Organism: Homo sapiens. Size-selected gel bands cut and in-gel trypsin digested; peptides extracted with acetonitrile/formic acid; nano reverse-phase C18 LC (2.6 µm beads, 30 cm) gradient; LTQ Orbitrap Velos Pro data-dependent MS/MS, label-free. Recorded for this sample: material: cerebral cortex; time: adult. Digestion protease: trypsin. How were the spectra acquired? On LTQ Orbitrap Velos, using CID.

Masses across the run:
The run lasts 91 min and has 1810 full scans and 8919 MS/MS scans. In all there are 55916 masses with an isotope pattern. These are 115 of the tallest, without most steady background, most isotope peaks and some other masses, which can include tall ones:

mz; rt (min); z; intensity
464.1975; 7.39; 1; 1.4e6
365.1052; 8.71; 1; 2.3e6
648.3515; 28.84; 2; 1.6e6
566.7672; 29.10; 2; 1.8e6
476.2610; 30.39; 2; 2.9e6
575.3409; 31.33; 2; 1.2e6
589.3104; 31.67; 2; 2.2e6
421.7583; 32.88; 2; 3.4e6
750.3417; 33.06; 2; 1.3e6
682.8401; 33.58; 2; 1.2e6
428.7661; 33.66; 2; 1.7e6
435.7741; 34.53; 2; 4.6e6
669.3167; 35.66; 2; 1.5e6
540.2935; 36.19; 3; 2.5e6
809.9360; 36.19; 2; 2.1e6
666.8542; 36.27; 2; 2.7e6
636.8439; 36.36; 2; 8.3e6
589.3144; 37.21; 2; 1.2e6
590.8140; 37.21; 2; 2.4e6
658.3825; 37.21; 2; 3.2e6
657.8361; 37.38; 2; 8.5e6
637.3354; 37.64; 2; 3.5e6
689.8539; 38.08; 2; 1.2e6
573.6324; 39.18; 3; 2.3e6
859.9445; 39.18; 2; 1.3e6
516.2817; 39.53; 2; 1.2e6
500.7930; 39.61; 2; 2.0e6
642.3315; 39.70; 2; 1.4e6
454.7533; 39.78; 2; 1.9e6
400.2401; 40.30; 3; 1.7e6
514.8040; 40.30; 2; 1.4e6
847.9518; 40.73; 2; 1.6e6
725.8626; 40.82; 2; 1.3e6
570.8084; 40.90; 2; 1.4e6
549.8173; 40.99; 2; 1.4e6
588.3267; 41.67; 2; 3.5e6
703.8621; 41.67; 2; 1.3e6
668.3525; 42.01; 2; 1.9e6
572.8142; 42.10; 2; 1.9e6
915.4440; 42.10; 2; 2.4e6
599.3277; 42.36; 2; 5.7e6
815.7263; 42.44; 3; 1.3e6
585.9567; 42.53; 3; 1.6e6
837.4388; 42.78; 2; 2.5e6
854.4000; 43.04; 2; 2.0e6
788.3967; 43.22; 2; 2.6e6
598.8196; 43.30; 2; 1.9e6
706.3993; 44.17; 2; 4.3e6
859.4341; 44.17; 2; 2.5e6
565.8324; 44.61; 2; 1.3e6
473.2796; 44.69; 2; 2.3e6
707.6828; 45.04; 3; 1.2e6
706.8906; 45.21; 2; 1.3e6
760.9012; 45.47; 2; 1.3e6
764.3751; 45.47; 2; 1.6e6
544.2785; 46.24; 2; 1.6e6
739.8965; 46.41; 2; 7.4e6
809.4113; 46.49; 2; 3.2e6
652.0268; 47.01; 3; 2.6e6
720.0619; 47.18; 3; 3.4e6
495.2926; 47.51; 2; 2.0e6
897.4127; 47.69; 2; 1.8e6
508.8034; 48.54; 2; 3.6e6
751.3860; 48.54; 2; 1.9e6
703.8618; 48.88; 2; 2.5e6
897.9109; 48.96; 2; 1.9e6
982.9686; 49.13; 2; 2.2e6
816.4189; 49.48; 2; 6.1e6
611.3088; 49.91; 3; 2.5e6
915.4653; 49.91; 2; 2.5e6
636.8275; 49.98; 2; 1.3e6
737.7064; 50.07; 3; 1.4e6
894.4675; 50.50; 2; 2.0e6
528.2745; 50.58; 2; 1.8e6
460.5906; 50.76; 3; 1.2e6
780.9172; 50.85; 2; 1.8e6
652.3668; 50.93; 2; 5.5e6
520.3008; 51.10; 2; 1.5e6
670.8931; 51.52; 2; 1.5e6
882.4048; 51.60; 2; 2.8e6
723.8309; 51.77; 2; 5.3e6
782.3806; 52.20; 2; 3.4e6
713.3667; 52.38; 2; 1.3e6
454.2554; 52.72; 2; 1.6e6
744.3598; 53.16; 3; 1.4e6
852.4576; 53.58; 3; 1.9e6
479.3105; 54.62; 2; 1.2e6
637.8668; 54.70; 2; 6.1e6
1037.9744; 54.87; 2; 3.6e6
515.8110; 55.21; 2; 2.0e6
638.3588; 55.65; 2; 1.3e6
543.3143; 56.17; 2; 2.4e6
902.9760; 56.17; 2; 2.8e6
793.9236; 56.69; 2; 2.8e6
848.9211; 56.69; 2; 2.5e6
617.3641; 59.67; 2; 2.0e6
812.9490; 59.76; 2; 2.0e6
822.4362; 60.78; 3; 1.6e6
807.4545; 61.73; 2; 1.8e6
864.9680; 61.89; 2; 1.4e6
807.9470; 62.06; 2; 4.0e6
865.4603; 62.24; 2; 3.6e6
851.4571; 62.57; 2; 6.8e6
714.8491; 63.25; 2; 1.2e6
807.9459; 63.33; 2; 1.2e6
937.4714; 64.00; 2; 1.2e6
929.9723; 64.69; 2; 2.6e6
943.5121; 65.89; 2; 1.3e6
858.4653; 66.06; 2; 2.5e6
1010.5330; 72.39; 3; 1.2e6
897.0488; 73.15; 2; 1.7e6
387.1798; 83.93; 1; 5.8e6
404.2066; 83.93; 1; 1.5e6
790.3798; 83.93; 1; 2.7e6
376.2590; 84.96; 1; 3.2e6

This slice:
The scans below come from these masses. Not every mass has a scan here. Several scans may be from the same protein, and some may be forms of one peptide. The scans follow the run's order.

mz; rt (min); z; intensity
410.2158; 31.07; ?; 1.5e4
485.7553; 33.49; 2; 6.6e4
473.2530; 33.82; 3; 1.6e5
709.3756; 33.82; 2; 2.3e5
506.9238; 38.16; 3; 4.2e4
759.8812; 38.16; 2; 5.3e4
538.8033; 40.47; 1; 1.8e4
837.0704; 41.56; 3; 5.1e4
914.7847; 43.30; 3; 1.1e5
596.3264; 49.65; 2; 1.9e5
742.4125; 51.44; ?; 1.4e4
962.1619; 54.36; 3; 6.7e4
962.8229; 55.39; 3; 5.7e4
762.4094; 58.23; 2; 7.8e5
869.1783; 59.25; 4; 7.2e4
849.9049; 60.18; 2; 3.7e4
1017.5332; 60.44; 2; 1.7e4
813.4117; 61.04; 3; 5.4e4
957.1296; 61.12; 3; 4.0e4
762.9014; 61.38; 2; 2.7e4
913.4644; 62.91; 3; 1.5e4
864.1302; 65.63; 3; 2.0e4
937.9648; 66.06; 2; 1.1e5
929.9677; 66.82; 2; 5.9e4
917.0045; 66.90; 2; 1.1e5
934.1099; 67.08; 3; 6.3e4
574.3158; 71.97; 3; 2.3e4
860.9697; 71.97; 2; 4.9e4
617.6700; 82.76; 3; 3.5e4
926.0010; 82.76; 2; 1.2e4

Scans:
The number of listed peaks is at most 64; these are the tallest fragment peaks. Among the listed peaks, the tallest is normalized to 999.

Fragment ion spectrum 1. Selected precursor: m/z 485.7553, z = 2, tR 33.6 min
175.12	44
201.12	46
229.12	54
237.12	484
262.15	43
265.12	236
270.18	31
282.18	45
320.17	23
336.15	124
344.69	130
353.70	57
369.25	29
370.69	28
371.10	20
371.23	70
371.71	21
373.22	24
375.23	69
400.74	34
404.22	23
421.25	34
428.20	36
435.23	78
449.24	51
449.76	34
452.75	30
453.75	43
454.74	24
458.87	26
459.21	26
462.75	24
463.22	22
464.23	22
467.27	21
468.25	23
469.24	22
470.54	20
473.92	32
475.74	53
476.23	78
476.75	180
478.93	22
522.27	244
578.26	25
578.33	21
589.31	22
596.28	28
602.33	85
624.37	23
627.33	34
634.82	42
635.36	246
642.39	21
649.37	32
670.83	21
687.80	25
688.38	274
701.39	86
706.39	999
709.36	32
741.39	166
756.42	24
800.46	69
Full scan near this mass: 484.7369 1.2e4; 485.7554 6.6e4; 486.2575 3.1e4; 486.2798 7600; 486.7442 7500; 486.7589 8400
Top candidate: TYAIM[Oxidation]ISR, probability 0.99
Identified fragments: 175.12 (y1) | 201.12 (internal-IS) | 237.12 (a2) | 262.15 (y2) | 265.12 (b2) | 336.15 (b3) | 344.69 (y6-H2O++) | 353.70 (y6++) | 375.23 (y3) | 435.23 (y7++) | 449.24 (b4) | 453.75 (precursor-CH4SO++) | 476.75 (precursor-H2O++) | 522.27 (y4) | 578.26 (b5-H2O) | 596.28 (b5) | 635.36 (y5) | 688.38 (y6-H2O) | 706.39 (y6) | 709.36 (b6)

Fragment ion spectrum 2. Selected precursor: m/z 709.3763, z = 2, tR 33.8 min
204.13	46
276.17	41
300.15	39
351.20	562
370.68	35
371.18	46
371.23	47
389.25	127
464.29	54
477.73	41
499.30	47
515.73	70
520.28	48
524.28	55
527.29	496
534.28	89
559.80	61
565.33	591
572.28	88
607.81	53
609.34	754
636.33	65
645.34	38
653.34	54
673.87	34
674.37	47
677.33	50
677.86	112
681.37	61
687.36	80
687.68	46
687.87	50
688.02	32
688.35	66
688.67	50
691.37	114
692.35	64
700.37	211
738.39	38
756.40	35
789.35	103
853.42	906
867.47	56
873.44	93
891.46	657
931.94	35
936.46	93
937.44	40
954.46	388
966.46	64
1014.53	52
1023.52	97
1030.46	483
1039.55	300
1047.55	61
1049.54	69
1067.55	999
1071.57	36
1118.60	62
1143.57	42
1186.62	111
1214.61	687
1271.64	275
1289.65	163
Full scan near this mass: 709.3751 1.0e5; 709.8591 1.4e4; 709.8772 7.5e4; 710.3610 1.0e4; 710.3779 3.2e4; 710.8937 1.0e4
Top candidate: AQ[Deamidated]VARPGGDTIFGK, probability 0.99
Identified fragments: 204.13 (y2) | 300.15 (b3) | 351.20 (y3) | 464.29 (y4) | 477.73 (b10++) | 499.30 (a5) | 524.28 (y10++) | 527.29 (b5) | 534.28 (b11++) | 559.80 (y11++) | 565.33 (y5) | 607.81 (b12++) | 609.34 (y12++) | 636.33 (b13++) | 681.37 (b7) | 700.37 (precursor-H2O++) | 738.39 (b8) | 853.42 (b9) | 873.44 (y9-H2O) | 891.46 (y9) | 936.46 (b10-H2O) | 937.44 (b10-NH3) | 954.46 (b10) | 1039.55 (a11) | 1047.55 (y10) | 1049.54 (b11-H2O) | 1067.55 (b11) | 1118.60 (y11) | 1186.62 (a12) | 1214.61 (b12) | 1271.64 (b13)

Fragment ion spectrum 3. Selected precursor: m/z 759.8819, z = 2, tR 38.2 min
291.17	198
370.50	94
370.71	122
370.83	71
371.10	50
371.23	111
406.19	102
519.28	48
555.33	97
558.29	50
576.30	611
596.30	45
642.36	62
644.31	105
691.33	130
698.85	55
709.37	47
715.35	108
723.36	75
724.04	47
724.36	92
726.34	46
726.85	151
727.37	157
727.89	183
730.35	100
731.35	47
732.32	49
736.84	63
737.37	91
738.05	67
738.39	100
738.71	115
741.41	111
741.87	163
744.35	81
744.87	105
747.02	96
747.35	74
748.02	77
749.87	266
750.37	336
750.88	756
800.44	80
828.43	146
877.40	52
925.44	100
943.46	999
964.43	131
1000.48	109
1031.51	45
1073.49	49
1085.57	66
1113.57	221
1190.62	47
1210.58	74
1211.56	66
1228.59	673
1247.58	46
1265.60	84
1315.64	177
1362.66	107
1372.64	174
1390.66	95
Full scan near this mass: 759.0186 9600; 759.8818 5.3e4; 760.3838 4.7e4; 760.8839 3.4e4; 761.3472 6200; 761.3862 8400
Top candidate: RPTSISWDGLDSGK, probability 0.99
Identified fragments: 406.19 (y4) | 519.28 (y5) | 555.33 (b5) | 558.29 (y6-H2O) | 576.30 (y6) | 642.36 (b6) | 691.33 (y7) | 750.88 (precursor-H2O++) | 800.44 (a7) | 828.43 (b7) | 877.40 (y8) | 925.44 (b8-H2O) | 943.46 (b8) | 964.43 (y9) | 1000.48 (b9) | 1085.57 (a10) | 1113.57 (b10) | 1210.58 (b11-H2O) | 1211.56 (b11-NH3) | 1228.59 (b11) | 1247.58 (y12-H2O) | 1265.60 (y12) | 1315.64 (b12) | 1362.66 (y13) | 1372.64 (b13)

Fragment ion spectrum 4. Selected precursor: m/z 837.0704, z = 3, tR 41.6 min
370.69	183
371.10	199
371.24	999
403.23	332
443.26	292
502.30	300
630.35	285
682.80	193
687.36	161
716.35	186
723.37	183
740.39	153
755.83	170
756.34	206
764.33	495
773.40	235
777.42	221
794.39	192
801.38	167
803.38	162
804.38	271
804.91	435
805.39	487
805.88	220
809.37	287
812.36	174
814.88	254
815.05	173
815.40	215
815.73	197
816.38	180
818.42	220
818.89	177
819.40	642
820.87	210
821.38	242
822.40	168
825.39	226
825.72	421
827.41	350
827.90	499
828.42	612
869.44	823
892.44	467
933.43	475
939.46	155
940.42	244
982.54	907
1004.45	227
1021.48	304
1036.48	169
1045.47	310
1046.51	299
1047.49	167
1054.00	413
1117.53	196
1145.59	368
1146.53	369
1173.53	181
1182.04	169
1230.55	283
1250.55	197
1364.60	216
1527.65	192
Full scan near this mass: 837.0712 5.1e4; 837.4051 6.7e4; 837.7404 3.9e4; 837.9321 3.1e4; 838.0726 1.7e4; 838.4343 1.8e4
Top candidate: TSRPENAIIYNNN[Deamidated]EDFQVGQAK, probability 0.50; else TSRPENAIIYNN[Deamidated]NEDFQVGQAK, probability 0.45; else TSRPENAIIYN[Deamidated]NNEDFQVGQAK, probability 0.05
The site of the modification is ambiguous.
Identified fragments (first sequence): 403.23 (y4) | 502.30 (y5) | 630.35 (y6) | 682.80 (y12++) | 687.36 (b12++) | 755.83 (y13-NH3++) | 756.34 (b7) | 764.33 (y13++) | 777.42 (y7) | 803.38 (y21+++) | 809.37 (b14++) | 812.36 (y14-NH3++) | 820.87 (y14++) | 869.44 (b8) | 892.44 (y8) | 940.42 (b16++) | 982.54 (b9) | 1004.45 (b17++) | 1021.48 (y9) | 1045.47 (b18-NH3++) | 1054.00 (b18++) | 1145.59 (b10) | 1146.53 (b20++) | 1173.53 (b21-NH3++) | 1182.04 (b21++) | 1250.55 (y11) | 1364.60 (y12) | 1527.65 (y13)

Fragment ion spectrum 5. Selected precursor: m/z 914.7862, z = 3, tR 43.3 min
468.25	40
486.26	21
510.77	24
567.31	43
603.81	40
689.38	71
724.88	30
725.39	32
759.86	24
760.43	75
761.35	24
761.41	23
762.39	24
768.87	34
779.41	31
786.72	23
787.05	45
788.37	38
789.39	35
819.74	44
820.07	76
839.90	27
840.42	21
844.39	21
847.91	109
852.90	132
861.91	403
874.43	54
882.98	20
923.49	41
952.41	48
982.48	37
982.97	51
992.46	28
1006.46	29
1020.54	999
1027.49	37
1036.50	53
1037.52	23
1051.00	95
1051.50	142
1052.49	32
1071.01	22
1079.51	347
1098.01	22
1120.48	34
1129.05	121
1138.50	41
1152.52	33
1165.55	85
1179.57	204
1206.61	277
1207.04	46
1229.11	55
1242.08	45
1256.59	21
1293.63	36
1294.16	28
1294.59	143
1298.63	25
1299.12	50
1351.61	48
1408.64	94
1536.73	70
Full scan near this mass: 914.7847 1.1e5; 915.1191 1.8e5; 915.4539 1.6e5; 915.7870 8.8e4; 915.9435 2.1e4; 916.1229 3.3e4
Top candidate: GVEVTVGHEQEEGGKWPYAGTAEAIK, probability 0.99
Identified fragments: 468.25 (b5-H2O) | 486.26 (b5) | 510.77 (y10++) | 567.31 (b6-H2O) | 603.81 (y11++) | 689.38 (y7) | 724.88 (y14++) | 759.86 (b15-H2O++) | 760.43 (y8) | 768.87 (b15++) | 779.41 (b8) | 789.39 (y15++) | 819.74 (y23+++) | 820.07 (y23+++ isotope) | 852.90 (b16-H2O++) | 861.91 (b16++) | 923.49 (y9) | 982.48 (y18++) | 982.97 (b18-H2O++) | 1020.54 (y10) | 1027.49 (b19++) | 1036.50 (b10) | 1051.00 (y19++) | 1051.50 (y19++ isotope) | 1071.01 (y20-NH3++) | 1079.51 (y20++) | 1098.01 (b21-NH3++) | 1129.05 (y21++) | 1165.55 (b11) | 1179.57 (y22++) | 1206.61 (y11) | 1229.11 (y23++) | 1242.08 (b24++) | 1293.63 (y24++) | 1294.59 (b12) | 1298.63 (b25++) | 1351.61 (b13) | 1408.64 (b14) | 1536.73 (b15)

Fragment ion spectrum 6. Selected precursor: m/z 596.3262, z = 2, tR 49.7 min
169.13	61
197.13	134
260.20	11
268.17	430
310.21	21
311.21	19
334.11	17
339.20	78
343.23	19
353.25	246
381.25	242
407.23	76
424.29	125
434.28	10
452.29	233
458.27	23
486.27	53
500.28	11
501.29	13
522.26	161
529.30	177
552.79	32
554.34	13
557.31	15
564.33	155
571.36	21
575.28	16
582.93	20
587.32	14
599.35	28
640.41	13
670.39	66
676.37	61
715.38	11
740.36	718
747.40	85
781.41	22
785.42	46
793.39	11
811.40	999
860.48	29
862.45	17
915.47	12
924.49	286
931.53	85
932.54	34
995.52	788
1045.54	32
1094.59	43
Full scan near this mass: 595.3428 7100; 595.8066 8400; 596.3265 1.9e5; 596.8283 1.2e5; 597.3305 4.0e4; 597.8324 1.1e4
Top candidate: PVAIAFADM[Oxidation]LK, probability 0.99
Identified fragments: 169.13 (a2) | 197.13 (b2) | 260.20 (y2) | 268.17 (b3) | 334.11 (internal-ADM[Oxidation]) | 343.23 (y3-CH4SO) | 353.25 (a4) | 381.25 (b4) | 407.23 (y3) | 424.29 (a5) | 434.28 (b5-H2O) | 452.29 (b5) | 522.26 (y4) | 529.30 (y5-CH4SO) | 564.33 (precursor-CH4SO++) | 571.36 (a6) | 575.28 (y5-H2O) | 587.32 (precursor-H2O++) | 599.35 (b6) | 670.39 (b7) | 676.37 (y6-CH4SO) | 740.36 (y6) | 747.40 (y7-CH4SO) | 785.42 (b8) | 793.39 (y7-H2O) | 811.40 (y7) | 860.48 (y8-CH4SO) | 924.49 (y8) | 931.53 (y9-CH4SO) | 995.52 (y9) | 1045.54 (b10) | 1094.59 (y10)

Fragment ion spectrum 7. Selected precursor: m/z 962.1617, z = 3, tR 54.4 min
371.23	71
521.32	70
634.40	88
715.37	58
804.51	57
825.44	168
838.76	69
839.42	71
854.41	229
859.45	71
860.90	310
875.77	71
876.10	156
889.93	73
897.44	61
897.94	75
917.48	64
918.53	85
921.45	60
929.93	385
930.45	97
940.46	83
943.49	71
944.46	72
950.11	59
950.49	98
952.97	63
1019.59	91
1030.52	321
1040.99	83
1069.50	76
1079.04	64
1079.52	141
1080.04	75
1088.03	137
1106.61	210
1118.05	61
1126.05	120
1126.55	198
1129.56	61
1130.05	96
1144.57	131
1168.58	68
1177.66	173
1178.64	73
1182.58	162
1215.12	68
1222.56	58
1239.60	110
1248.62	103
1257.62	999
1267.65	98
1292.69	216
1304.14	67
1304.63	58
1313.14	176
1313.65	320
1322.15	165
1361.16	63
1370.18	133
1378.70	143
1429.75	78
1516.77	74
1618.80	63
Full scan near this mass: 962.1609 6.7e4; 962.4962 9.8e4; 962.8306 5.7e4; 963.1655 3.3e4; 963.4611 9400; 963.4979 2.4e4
Top candidate: KIEPELDGSAQVTSHDASTNGLINFIK, probability 0.99
Identified fragments: 371.23 (b3) | 521.32 (y4) | 634.40 (y5) | 715.37 (y13++) | 804.51 (y7) | 825.44 (b7) | 854.41 (b16++) | 889.93 (b17++) | 918.53 (y8) | 1019.59 (y9) | 1030.52 (y20++) | 1040.99 (b20++) | 1069.50 (b21++) | 1079.04 (y21-H2O++) | 1079.52 (y21-NH3++) | 1088.03 (y21++) | 1106.61 (y10) | 1126.05 (b22++) | 1126.55 (b22++ isotope) | 1144.57 (y22++) | 1168.58 (b11) | 1177.66 (y11) | 1182.58 (b23++) | 1239.60 (b24++) | 1248.62 (y24-H2O++) | 1257.62 (y24++) | 1267.65 (b12) | 1292.69 (y12) | 1304.14 (b25-H2O++) | 1304.63 (b25-NH3++) | 1313.14 (b25++) | 1313.65 (y25-NH3++) | 1322.15 (y25++) | 1361.16 (b26-NH3++) | 1370.18 (y26-NH3++) | 1378.70 (y26++) | 1429.75 (y13) | 1516.77 (y14)

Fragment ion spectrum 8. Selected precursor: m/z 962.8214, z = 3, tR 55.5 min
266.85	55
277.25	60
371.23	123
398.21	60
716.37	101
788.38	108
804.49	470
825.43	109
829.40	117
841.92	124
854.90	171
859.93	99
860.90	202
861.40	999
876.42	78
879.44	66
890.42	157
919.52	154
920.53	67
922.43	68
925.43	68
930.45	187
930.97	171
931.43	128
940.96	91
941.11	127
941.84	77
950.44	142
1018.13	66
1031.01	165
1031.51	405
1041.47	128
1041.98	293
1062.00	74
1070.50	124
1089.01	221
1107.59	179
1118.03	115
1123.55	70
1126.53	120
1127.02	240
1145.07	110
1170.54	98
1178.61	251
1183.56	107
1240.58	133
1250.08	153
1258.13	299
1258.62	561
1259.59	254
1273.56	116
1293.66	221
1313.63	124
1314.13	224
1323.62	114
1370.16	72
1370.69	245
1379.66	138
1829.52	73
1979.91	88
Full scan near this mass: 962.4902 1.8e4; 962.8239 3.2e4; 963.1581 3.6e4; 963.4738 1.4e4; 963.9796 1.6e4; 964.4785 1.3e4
Against scan 7, this peptide measures about 1.98 Da heavier. Recurring here: that scan's b3, b7 and y7. Shifted by that mass, divided by the ion's charge: that scan's b20++ to 1041.98, b21++ to 1070.50, b22++ to 1127.02, b23++ to 1183.56, b24++ to 1240.58.
Top candidate: KIEPELDGSAQ[Deamidated]VTSHDASTN[Deamidated]GLINFIK, probability 0.60
Identified fragments: 371.23 (b3) | 788.38 (b15-H2O++) | 804.49 (y7) | 825.43 (b7) | 854.90 (b16++) | 890.42 (b17++) | 919.52 (y8) | 925.43 (b18-NH3++) | 1031.51 (y20++) | 1041.98 (b20++) | 1070.50 (b21++) | 1089.01 (y21++) | 1107.59 (y10) | 1118.03 (b22-H2O++) | 1127.02 (b22++) | 1178.61 (y11) | 1183.56 (b23++) | 1240.58 (b24++) | 1250.08 (y24-NH3++) | 1258.62 (y24++) | 1293.66 (y12) | 1314.13 (b25++) | 1370.69 (b26++) | 1379.66 (y26++)

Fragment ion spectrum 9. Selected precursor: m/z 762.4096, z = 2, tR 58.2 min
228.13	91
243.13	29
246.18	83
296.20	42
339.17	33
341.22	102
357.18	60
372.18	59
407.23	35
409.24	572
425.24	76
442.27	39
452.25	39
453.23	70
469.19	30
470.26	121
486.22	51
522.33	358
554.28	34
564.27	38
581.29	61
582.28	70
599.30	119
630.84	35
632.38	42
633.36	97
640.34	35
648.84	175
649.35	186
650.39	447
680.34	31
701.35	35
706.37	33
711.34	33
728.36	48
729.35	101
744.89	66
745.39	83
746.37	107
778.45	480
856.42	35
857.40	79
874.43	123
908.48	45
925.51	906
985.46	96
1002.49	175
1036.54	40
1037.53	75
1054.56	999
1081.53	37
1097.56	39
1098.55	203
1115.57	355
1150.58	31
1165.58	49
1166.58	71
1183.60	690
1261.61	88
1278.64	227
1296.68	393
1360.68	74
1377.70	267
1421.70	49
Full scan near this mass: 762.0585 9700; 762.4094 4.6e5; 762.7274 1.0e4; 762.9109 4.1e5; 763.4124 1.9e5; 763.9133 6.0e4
Top candidate: LNLEEFQQLYVK, probability 0.99
Identified fragments: 228.13 (b2) | 243.13 (internal-LE) | 246.18 (y2) | 339.17 (internal-NLE-H2O) | 341.22 (b3) | 357.18 (internal-NLE) | 372.18 (internal-LEE) | 409.24 (y3) | 442.27 (a4) | 452.25 (b4-H2O) | 453.23 (b4-NH3) | 470.26 (b4) | 486.22 (internal-NLEE) | 522.33 (y4) | 581.29 (b5-H2O) | 582.28 (b5-NH3) | 599.30 (b5) | 633.36 (y5-NH3) | 648.84 (y10++) | 649.35 (y10++ isotope) | 650.39 (y5) | 728.36 (b6-H2O) | 729.35 (b6-NH3) | 746.37 (b6) | 778.45 (y6) | 856.42 (b7-H2O) | 857.40 (b7-NH3) | 874.43 (b7) | 908.48 (y7-NH3) | 925.51 (y7) | 985.46 (b8-NH3) | 1002.49 (b8) | 1036.54 (y8-H2O) | 1037.53 (y8-NH3) | 1054.56 (y8) | 1097.56 (b9-H2O) | 1098.55 (b9-NH3) | 1115.57 (b9) | 1166.58 (y9-NH3) | 1183.60 (y9) | 1261.61 (b10-NH3) | 1278.64 (b10) | 1296.68 (y10) | 1360.68 (b11-NH3) | 1377.70 (b11)

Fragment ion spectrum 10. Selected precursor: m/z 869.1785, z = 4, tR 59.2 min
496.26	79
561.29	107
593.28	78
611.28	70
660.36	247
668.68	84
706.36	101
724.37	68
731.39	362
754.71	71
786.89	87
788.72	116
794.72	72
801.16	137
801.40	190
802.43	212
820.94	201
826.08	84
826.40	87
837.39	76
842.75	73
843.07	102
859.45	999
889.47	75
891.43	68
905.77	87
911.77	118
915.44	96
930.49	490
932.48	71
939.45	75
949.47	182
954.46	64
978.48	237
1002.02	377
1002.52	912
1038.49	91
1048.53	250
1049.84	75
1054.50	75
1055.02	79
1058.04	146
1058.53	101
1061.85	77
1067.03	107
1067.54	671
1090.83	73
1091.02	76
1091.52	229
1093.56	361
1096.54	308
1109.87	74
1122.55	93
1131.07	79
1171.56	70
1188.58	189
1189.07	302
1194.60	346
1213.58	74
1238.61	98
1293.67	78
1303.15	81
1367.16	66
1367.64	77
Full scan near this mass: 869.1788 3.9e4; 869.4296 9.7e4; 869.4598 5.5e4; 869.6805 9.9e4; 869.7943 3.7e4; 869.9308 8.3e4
Top candidate: WSGPLSLQ[Deamidated]EVDEQPQ[Deamidated]HPLHVTYAGAAVDELGK, probability 0.40; else WSGPLSLQEVDEQ[Deamidated]PQ[Deamidated]HPLHVTYAGAAVDELGK, probability 0.35; else WSGPLSLQ[Deamidated]EVDEQ[Deamidated]PQHPLHVTYAGAAVDELGK, probability 0.20
The site of the modification is ambiguous.
Identified fragments (first sequence): 561.29 (y5) | 660.36 (y6) | 668.68 (y19+++) | 731.39 (y7) | 802.43 (y8) | 820.94 (y16++) | 859.45 (y9) | 889.47 (y17++) | 891.43 (b24+++) | 911.77 (y25+++) | 930.49 (y10) | 949.47 (y26+++) | 978.48 (y27+++) | 1002.52 (y19++) | 1048.53 (y29+++) | 1058.04 (y20-NH3++) | 1067.54 (y30+++) | 1091.02 (b19++) | 1093.56 (y11) | 1096.54 (y31+++) | 1109.87 (b31+++) | 1122.55 (y21-NH3++) | 1131.07 (y21++) | 1188.58 (y22++) | 1194.60 (y12) | 1213.58 (b11) | 1293.67 (y13) | 1367.16 (y25++)

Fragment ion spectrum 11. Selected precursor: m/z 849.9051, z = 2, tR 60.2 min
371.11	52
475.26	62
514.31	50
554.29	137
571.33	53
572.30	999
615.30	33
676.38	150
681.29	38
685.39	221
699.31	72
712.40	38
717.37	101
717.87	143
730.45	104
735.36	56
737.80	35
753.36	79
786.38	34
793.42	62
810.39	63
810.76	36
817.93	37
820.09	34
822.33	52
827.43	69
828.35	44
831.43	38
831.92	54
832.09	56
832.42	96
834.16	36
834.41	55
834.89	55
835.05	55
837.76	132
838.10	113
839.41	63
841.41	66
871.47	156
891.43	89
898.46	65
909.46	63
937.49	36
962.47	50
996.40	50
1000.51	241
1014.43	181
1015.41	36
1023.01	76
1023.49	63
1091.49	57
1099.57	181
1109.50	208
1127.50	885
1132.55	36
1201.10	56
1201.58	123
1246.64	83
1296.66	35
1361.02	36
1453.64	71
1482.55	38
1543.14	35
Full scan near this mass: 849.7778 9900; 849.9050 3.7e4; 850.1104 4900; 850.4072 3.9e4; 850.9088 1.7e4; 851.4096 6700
Top candidate: N[Deamidated]SSYFVEWIPNN[Deamidated]VK, probability 0.55; else N[Deamidated]SSYFVEWIPN[Deamidated]NVK, probability 0.45
The site of the modification is ambiguous.
Identified fragments (first sequence): 475.26 (y4) | 572.30 (y5) | 615.30 (y10-NH3++) | 681.29 (b6-H2O) | 685.39 (y6) | 699.31 (b6) | 828.35 (b7) | 871.47 (y7) | 996.40 (b8-H2O) | 1000.51 (y8) | 1014.43 (b8) | 1099.57 (y9) | 1109.50 (b9-H2O) | 1127.50 (b9) | 1246.64 (y10) | 1453.64 (b12)

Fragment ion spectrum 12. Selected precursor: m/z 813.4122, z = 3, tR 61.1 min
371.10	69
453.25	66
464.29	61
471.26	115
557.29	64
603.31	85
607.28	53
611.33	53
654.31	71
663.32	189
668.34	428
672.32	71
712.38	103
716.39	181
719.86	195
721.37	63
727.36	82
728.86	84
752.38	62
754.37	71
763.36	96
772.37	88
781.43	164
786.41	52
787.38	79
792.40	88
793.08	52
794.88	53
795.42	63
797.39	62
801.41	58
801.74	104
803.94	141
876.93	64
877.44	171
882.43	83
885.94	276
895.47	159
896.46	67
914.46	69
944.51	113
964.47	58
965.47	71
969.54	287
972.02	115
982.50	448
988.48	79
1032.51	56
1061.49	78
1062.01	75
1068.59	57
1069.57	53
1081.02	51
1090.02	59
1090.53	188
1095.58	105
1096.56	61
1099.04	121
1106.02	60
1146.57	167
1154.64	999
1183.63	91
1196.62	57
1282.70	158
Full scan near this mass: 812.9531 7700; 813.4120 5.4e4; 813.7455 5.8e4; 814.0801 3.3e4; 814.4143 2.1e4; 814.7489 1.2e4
Top candidate: LQPHEFQGGTFTISNLGM[Oxidation]FGIK, probability 0.99
Identified fragments: 464.29 (y4) | 611.33 (y5) | 663.32 (b12-H2O++) | 668.34 (y6) | 672.32 (b12++) | 719.86 (b13-H2O++) | 728.86 (b13++) | 752.38 (b6) | 763.36 (b14-H2O++) | 772.37 (b14++) | 781.43 (y7) | 876.93 (b16-H2O++) | 877.44 (b16-NH3++) | 885.94 (b16++) | 895.47 (y8) | 914.46 (b17++) | 964.47 (y9-H2O) | 965.47 (y9-NH3) | 982.50 (y9) | 1061.49 (b19++) | 1081.02 (b20-H2O++) | 1090.02 (b20++) | 1090.53 (y20-NH3++) | 1095.58 (y10) | 1099.04 (y20++) | 1146.57 (b21++) | 1196.62 (y11)

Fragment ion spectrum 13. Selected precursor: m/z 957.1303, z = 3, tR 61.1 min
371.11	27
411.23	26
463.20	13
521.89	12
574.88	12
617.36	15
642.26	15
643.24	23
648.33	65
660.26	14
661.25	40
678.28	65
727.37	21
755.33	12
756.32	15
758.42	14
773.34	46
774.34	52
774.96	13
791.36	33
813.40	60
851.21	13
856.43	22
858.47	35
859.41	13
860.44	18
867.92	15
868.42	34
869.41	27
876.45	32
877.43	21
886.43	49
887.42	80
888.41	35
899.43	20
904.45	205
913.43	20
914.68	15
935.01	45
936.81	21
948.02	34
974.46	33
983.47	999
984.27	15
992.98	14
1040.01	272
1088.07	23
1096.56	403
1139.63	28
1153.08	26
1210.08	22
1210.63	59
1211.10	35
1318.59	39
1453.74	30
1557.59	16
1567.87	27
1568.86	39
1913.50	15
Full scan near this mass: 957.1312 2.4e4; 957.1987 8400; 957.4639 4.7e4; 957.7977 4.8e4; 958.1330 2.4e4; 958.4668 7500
Top candidate: SSEM[Oxidation]NILIPQDGDYREFPIPEQFK, probability 0.90
Identified fragments: 648.33 (y5) | 660.26 (b6-H2O) | 661.25 (b6-NH3) | 678.28 (b6) | 727.37 (y11++) | 773.34 (b7-H2O) | 774.34 (b7-NH3) | 791.36 (b7) | 813.40 (y13++) | 858.47 (y7) | 859.41 (b15-H2O++) | 876.45 (a8) | 886.43 (b8-H2O) | 887.42 (b8-NH3) | 904.45 (b8) | 974.46 (y16-H2O++) | 983.47 (y16++) | 1040.01 (y17++) | 1096.56 (y18++) | 1153.08 (y19++) | 1453.74 (y11)

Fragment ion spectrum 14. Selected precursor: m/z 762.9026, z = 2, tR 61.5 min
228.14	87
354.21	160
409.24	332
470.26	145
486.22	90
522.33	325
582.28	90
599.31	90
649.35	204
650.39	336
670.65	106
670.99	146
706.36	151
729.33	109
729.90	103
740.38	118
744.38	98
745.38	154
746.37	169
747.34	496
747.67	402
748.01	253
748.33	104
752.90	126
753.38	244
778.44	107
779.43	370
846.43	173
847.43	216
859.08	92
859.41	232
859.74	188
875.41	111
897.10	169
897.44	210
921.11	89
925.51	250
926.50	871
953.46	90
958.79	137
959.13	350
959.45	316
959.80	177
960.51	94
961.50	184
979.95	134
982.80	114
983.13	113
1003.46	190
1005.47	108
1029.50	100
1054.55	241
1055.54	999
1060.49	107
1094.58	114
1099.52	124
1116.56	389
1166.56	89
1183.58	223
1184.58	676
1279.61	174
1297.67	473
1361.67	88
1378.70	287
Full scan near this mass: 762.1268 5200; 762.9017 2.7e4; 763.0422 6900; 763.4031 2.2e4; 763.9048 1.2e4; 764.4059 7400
Compared with scan 9, this peptide measures about 0.99 Da heavier. The peaks in common include that scan's b2, b4, b5, b6, y3, y4 and y5. Shifted by that mass: scan 9's b7 to 875.41, b8 to 1003.46, b9 to 1116.56, b10 to 1279.61, b11 to 1378.70.
Top candidate: LNLEEFQ[Deamidated]QLYVK, probability 0.98
Identified fragments: 228.14 (b2) | 409.24 (y3) | 470.26 (b4) | 522.33 (y4) | 582.28 (b5-NH3) | 599.31 (b5) | 649.35 (y10++) | 650.39 (y5) | 706.36 (y11++) | 729.33 (b6-NH3) | 746.37 (b6) | 779.43 (y6) | 875.41 (b7) | 926.50 (y7) | 1003.46 (b8) | 1055.54 (y8) | 1099.52 (b9-NH3) | 1116.56 (b9) | 1166.56 (y9-H2O) | 1184.58 (y9) | 1279.61 (b10) | 1297.67 (y10) | 1361.67 (b11-NH3) | 1378.70 (b11)

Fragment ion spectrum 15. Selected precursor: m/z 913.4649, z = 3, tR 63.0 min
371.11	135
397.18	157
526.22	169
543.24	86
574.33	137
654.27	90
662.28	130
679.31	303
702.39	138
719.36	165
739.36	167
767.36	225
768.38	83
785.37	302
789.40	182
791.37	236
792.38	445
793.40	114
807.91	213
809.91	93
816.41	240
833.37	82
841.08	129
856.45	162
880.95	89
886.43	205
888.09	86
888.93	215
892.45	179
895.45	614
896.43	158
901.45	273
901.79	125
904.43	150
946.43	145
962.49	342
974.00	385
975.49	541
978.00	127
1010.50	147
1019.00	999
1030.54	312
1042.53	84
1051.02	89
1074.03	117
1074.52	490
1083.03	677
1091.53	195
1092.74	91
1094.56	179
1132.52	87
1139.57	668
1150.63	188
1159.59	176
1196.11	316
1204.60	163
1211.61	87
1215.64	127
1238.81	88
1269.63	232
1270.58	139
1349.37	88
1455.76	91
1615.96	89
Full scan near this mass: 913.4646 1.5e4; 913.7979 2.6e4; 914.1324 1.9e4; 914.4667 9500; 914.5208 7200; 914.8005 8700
Top candidate: VTM[Oxidation]ILQSPSFREELEGLIQEQM[Oxidation]K, probability 0.99
Identified fragments: 574.33 (b5) | 662.28 (y5-NH3) | 679.31 (y5) | 702.39 (b6) | 792.38 (y6) | 809.91 (y13++) | 962.49 (y8) | 974.00 (b17++) | 975.49 (y16++) | 1010.50 (y17-NH3++) | 1019.00 (y17++) | 1030.54 (b18++) | 1074.03 (y18-H2O++) | 1074.52 (y9-NH3) | 1083.03 (y18++) | 1091.53 (y9) | 1094.56 (b19++) | 1139.57 (y19++) | 1196.11 (y20++) | 1269.63 (y21++)

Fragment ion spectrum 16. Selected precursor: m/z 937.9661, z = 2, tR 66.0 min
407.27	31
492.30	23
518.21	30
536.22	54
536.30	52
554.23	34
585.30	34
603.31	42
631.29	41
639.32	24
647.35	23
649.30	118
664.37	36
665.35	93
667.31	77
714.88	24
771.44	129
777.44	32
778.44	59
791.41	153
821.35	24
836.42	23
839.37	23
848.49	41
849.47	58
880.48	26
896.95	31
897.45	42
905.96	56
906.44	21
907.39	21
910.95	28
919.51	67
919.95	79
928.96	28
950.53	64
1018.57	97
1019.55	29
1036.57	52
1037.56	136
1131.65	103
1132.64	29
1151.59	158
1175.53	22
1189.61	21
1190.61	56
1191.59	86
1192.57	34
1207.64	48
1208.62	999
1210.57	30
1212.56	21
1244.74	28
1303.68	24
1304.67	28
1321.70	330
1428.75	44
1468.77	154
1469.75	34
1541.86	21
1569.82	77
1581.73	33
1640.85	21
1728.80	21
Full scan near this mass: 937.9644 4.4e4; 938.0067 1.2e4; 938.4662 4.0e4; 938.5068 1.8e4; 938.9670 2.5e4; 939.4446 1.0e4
Top candidate: M[Oxidation]SATFIGNSTAIQ[Deamidated]ELFK, probability 0.99
Identified fragments: 407.27 (y3) | 536.22 (b5-H2O) | 536.30 (y4) | 554.23 (b5) | 603.31 (b6-CH4SO) | 639.32 (a6) | 647.35 (y5-H2O) | 649.30 (b6-H2O) | 665.35 (y5) | 667.31 (b6) | 778.44 (y6) | 821.35 (b8-NH3) | 849.47 (y7) | 905.96 (precursor-CH4SO++) | 907.39 (b9-H2O) | 928.96 (precursor-H2O++) | 950.53 (y8) | 1019.55 (y9-H2O) | 1037.56 (y9) | 1151.59 (y10) | 1190.61 (y11-H2O) | 1191.59 (y11-NH3) | 1192.57 (b12-H2O) | 1208.62 (y11) | 1210.57 (b12) | 1303.68 (y12-H2O) | 1304.67 (y12-NH3) | 1321.70 (y12) | 1468.77 (y13) | 1569.82 (y14) | 1581.73 (b15) | 1640.85 (y15) | 1728.80 (b16)

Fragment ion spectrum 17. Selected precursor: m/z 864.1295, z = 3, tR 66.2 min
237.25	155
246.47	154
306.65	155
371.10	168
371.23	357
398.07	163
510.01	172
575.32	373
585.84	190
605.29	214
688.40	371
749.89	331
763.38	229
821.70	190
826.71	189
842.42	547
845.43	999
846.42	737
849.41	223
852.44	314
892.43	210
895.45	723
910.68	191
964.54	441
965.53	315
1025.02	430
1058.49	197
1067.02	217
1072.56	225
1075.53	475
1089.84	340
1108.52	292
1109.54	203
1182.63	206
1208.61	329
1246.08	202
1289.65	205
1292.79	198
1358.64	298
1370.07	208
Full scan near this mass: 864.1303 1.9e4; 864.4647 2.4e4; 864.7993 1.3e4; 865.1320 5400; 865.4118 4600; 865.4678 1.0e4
Top candidate: IITITGTQDQ[Deamidated]IQNAQYLLQNSVK, probability 0.40; else IITITGTQ[Deamidated]DQIQNAQYLLQNSVK, probability 0.35; else IITITGTQDQIQ[Deamidated]NAQYLLQNSVK, probability 0.10
The site of the modification is ambiguous.
Identified fragments (first sequence): 575.32 (y5) | 688.40 (y6) | 964.54 (y8) | 1025.02 (y18++) | 1067.02 (y19-NH3++) | 1072.56 (b10) | 1075.53 (y19++) | 1182.63 (y21++)

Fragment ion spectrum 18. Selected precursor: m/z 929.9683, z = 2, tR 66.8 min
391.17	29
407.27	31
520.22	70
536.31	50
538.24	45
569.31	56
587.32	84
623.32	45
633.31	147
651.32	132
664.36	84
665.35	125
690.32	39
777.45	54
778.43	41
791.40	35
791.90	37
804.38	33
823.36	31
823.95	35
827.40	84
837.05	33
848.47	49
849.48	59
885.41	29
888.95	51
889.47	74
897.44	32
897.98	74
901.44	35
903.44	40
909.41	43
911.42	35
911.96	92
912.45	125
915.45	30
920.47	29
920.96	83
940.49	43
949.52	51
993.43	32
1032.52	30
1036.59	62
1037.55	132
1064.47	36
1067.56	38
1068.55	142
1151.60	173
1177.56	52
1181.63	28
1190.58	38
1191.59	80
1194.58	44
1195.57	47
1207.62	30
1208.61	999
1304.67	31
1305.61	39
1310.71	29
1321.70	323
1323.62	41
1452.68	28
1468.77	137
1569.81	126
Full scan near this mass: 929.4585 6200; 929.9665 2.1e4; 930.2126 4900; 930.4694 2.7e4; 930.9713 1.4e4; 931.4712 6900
Compared with scan 16, this peptide measures about 16.00 Da lighter. Shared peaks include that scan's y6, y7, y9, y10, y11, y12, y13 and y14. Moved by the same mass: scan 16's b5 to 538.24, b6 to 651.32, b12 to 1194.58.
Top candidate: MSATFIGNSTAIQ[Deamidated]ELFK, probability 0.80; else MSATFIGN[Deamidated]STAIQELFK, probability 0.05
The site of the modification is ambiguous.
Identified fragments (first sequence): 391.17 (b4) | 407.27 (y3) | 520.22 (b5-H2O) | 536.31 (y4) | 538.24 (b5) | 623.32 (a6) | 633.31 (b6-H2O) | 651.32 (b6) | 665.35 (y5) | 690.32 (b7-H2O) | 778.43 (y6) | 804.38 (b8-H2O) | 849.48 (y7) | 909.41 (b9) | 920.96 (precursor-H2O++) | 993.43 (b10-NH3) | 1037.55 (y9) | 1064.47 (b11-NH3) | 1151.60 (y10) | 1177.56 (b12-NH3) | 1191.59 (y11-NH3) | 1194.58 (b12) | 1208.61 (y11) | 1304.67 (y12-NH3) | 1305.61 (b13-H2O) | 1321.70 (y12) | 1323.62 (b13) | 1452.68 (b14) | 1468.77 (y13) | 1569.81 (y14)

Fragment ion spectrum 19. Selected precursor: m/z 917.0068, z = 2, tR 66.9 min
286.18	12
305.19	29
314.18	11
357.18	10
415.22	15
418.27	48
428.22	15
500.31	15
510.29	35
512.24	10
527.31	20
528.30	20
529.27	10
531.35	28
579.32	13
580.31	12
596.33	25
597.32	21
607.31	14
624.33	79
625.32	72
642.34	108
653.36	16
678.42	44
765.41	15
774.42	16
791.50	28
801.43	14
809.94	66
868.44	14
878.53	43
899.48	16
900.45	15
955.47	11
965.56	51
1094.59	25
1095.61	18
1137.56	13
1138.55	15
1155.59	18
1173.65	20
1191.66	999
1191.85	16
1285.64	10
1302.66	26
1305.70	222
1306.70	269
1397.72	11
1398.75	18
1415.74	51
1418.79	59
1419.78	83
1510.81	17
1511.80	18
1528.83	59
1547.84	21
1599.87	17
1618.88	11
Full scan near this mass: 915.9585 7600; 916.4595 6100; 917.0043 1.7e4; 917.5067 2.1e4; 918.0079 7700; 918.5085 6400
Top candidate: TLAQ[Deamidated]LNPESSLFIIASK, probability 0.98
Identified fragments: 305.19 (y3) | 415.22 (b4) | 418.27 (y4) | 510.29 (b5-H2O) | 528.30 (b5) | 531.35 (y5) | 596.33 (y11++) | 624.33 (b6-H2O) | 625.32 (b6-NH3) | 642.34 (b6) | 653.36 (y12++) | 678.42 (y6) | 765.41 (y14-H2O++) | 774.42 (y14++) | 791.50 (y7) | 801.43 (y15-NH3++) | 809.94 (y15++) | 868.44 (b8) | 878.53 (y8) | 955.47 (b9) | 965.56 (y9) | 1137.56 (b11-H2O) | 1138.55 (b11-NH3) | 1155.59 (b11) | 1173.65 (y11-H2O) | 1191.66 (y11) | 1285.64 (b12-NH3) | 1302.66 (b12) | 1305.70 (y12) | 1306.70 (y12 isotope) | 1397.72 (b13-H2O) | 1415.74 (b13) | 1418.79 (y13) | 1419.78 (y13 isotope) | 1510.81 (b14-H2O) | 1511.80 (b14-NH3) | 1528.83 (b14) | 1547.84 (y14) | 1599.87 (b15) | 1618.88 (y15)

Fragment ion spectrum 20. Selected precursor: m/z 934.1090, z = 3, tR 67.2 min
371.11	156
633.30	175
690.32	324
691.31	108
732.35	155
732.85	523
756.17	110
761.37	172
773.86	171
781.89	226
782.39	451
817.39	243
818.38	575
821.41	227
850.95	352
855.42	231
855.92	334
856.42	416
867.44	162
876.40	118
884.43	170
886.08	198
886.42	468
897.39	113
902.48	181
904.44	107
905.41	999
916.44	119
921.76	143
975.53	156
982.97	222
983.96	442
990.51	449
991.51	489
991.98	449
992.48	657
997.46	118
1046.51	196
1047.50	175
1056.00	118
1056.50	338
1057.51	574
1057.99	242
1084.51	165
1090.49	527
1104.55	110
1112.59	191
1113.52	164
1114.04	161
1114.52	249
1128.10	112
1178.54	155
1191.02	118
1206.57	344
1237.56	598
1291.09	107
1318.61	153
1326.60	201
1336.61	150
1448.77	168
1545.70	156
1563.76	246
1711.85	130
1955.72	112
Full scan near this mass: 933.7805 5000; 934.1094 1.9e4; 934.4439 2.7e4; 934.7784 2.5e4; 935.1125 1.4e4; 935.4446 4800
Top candidate: SGPFGQIFRPDN[Deamidated]FVFGQSGAGNN[Deamidated]WAK, probability 0.50; else SGPFGQIFRPDN[Deamidated]FVFGQSGAGN[Deamidated]NWAK, probability 0.45
The site of the modification is ambiguous.
Identified fragments (first sequence): 633.30 (y5) | 690.32 (y6) | 732.85 (b13++) | 761.37 (y7) | 773.86 (b14-NH3++) | 782.39 (b14++) | 817.39 (b8-NH3) | 818.38 (y8) | 855.92 (b15++) | 856.42 (b15++ isotope) | 884.43 (b16++) | 897.39 (y17-NH3++) | 905.41 (y9) | 982.97 (b18-H2O++) | 983.96 (y18++) | 990.51 (b9) | 991.51 (b9 isotope) | 991.98 (b18++) | 992.48 (b18++ isotope) | 1047.50 (b20-NH3++) | 1056.00 (b20++) | 1057.51 (y19++) | 1084.51 (b21++) | 1090.49 (y11) | 1114.04 (y20++) | 1206.57 (y22++) | 1237.56 (y12) | 1318.61 (y13-H2O) | 1336.61 (y13) | 1563.76 (b14)

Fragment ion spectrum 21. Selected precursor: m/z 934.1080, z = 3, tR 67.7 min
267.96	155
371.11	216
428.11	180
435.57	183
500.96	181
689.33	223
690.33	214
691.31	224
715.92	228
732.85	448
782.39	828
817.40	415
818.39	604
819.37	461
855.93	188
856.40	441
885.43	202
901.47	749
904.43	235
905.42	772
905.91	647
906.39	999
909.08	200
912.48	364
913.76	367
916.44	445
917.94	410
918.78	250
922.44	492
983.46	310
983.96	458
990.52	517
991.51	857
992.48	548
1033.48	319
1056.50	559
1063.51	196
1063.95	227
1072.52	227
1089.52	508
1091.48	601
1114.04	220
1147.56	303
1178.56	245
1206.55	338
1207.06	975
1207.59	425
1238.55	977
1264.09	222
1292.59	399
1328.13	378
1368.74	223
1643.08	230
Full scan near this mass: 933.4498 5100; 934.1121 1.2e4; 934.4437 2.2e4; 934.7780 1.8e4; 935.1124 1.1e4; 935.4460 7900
Top candidate: SGPFGQIFRPDNFVFGQSGAGN[Deamidated]N[Deamidated]WAK, probability 0.35; else SGPFGQIFRPDNFVFGQ[Deamidated]SGAGNN[Deamidated]WAK, probability 0.15; else SGPFGQIFRPDNFVFGQ[Deamidated]SGAGN[Deamidated]NWAK, probability 0.10; else SGPFGQIFRPDN[Deamidated]FVFGQ[Deamidated]SGAGNNWAK, probability 0.10
The site of the modification is ambiguous.
Identified fragments (first sequence): 691.31 (y6) | 819.37 (y8) | 905.91 (y17++) | 906.39 (y9) | 983.96 (y18++) | 990.52 (b9) | 1091.48 (y11) | 1114.04 (y20++) | 1238.55 (y12)

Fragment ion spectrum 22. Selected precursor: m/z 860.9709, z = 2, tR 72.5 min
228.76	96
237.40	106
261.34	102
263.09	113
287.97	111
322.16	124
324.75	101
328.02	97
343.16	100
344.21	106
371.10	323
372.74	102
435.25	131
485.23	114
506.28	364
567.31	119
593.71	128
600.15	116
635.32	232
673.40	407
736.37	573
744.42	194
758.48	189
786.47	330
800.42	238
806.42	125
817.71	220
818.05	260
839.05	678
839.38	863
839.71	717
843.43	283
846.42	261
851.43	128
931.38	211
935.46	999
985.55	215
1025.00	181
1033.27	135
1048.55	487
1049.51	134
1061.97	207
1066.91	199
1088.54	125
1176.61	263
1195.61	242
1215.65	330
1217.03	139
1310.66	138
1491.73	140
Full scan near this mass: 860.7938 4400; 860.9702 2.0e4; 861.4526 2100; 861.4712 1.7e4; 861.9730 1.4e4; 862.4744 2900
Top candidate: ILLAN[Deamidated]FLAQTEALM[Oxidation]R, probability 0.98
Identified fragments: 435.25 (y3) | 506.28 (y4) | 635.32 (y5) | 673.40 (b6) | 736.37 (y6) | 786.47 (b7) | 800.42 (y7-CH4SO) | 846.42 (y7-H2O) | 935.46 (y8) | 985.55 (b9) | 1048.55 (y9) | 1195.61 (y10) | 1215.65 (b11) | 1310.66 (y11)

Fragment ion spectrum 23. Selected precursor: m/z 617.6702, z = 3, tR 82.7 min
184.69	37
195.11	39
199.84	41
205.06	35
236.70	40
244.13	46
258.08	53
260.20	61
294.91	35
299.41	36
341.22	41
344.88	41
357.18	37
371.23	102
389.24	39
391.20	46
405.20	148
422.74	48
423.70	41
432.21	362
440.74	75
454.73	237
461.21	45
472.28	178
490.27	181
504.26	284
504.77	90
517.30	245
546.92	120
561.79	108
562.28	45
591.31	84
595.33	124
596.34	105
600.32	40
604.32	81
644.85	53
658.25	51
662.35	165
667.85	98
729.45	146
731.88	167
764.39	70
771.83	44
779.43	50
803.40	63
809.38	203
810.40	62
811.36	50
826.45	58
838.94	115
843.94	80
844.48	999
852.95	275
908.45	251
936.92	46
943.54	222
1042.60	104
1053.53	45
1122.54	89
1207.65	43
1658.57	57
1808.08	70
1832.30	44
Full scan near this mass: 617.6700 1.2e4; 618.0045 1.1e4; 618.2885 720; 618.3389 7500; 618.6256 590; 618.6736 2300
Top candidate: DKSFLAM[Oxidation]VVDIVQELK, probability 0.99
Identified fragments: 244.13 (b2) | 260.20 (y2) | 341.22 (internal-IVQ) | 357.18 (internal-VQE) | 371.23 (y3-H2O) | 389.24 (y3) | 405.20 (b7++) | 422.74 (y7++) | 454.73 (b8++) | 461.21 (b4-NH3) | 472.28 (y8++) | 504.26 (b9++) | 517.30 (y4) | 561.79 (b10++) | 591.31 (b5) | 595.33 (y10++) | 662.35 (b6) | 667.85 (b12++) | 729.45 (y6) | 731.88 (b13++) | 809.38 (b7) | 843.94 (b15-H2O++) | 844.48 (y7) | 852.95 (b15++) | 908.45 (b8) | 943.54 (y8) | 1042.60 (y9) | 1122.54 (b10)

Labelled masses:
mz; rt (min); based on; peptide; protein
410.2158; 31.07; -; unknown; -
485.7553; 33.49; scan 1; TYAIM[Oxidation]ISR; SCRN1
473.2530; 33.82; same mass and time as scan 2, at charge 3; AQ[Deamidated]VARPGGDTIFGK; HINT1
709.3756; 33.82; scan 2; AQ[Deamidated]VARPGGDTIFGK; HINT1
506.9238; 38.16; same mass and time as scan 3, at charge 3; RPTSISWDGLDSGK; PEBP1
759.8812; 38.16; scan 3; RPTSISWDGLDSGK; PEBP1
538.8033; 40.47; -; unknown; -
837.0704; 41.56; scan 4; TSRPENAIIYNNN[Deamidated]EDFQVGQAK (site uncertain); TKT
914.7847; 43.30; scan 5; GVEVTVGHEQEEGGKWPYAGTAEAIK; GATD3
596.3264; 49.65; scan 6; PVAIAFADM[Oxidation]LK; TMOD2
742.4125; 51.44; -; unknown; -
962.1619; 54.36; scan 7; KIEPELDGSAQVTSHDASTNGLINFIK; GPI
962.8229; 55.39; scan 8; KIEPELDGSAQ[Deamidated]VTSHDASTN[Deamidated]GLINFIK (uncertain); GPI, if the peptide is right
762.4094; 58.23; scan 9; LNLEEFQQLYVK; VSNL1
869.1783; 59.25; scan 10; WSGPLSLQ[Deamidated]EVDEQPQ[Deamidated]HPLHVTYAGAAVDELGK (site uncertain); PEBP1
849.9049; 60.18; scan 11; N[Deamidated]SSYFVEWIPNN[Deamidated]VK (site uncertain); TUBB2A (or a close relative)
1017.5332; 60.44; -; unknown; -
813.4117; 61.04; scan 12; LQPHEFQGGTFTISNLGM[Oxidation]FGIK; DLAT
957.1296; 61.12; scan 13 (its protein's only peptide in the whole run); SSEM[Oxidation]NILIPQDGDYREFPIPEQFK; CAP2 (rests on one peptide)
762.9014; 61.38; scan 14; LNLEEFQ[Deamidated]QLYVK; VSNL1
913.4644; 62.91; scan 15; VTM[Oxidation]ILQSPSFREELEGLIQEQM[Oxidation]K; ADD2
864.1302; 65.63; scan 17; IITITGTQDQ[Deamidated]IQNAQYLLQNSVK (site uncertain); HNRNPK
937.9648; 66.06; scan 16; M[Oxidation]SATFIGNSTAIQ[Deamidated]ELFK; TUBB2A (or a close relative)
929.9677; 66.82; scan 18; MSATFIGNSTAIQ[Deamidated]ELFK (site uncertain); TUBB2A (or a close relative)
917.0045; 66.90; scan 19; TLAQ[Deamidated]LNPESSLFIIASK; GPI
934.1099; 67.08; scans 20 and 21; SGPFGQIFRPDN[Deamidated]FVFGQSGAGNN[Deamidated]WAK (site uncertain); TUBB2A (or a close relative)
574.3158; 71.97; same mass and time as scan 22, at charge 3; ILLAN[Deamidated]FLAQTEALM[Oxidation]R; GPI
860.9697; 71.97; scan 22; ILLAN[Deamidated]FLAQTEALM[Oxidation]R; GPI
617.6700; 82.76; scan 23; DKSFLAM[Oxidation]VVDIVQELK; PDXK
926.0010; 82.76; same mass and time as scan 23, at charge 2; DKSFLAM[Oxidation]VVDIVQELK; PDXK

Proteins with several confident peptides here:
- Scans 3 and 10: 2 peptides of Phosphatidylethanolamine-binding protein 1 (PEBP1, P30086). These scans cover residues 8-39 and 49-62 of its 187 residues.
- Scans 7, 19 and 22: 3 peptides of Glucose-6-phosphate isomerase (GPI, P06744). These scans cover residues 195-211, 424-438 and 524-550 of its 558 residues. Scan 8 may belong here too.
- Scans 11, 16, 18 and 20: 3 peptides of Tubulin beta-2A chain (TUBB2A, Q13885). These scans cover residues 78-103, 337-350 and 363-379 of its 445 residues. Each could also come from a close relative. Scan 21 may belong here too.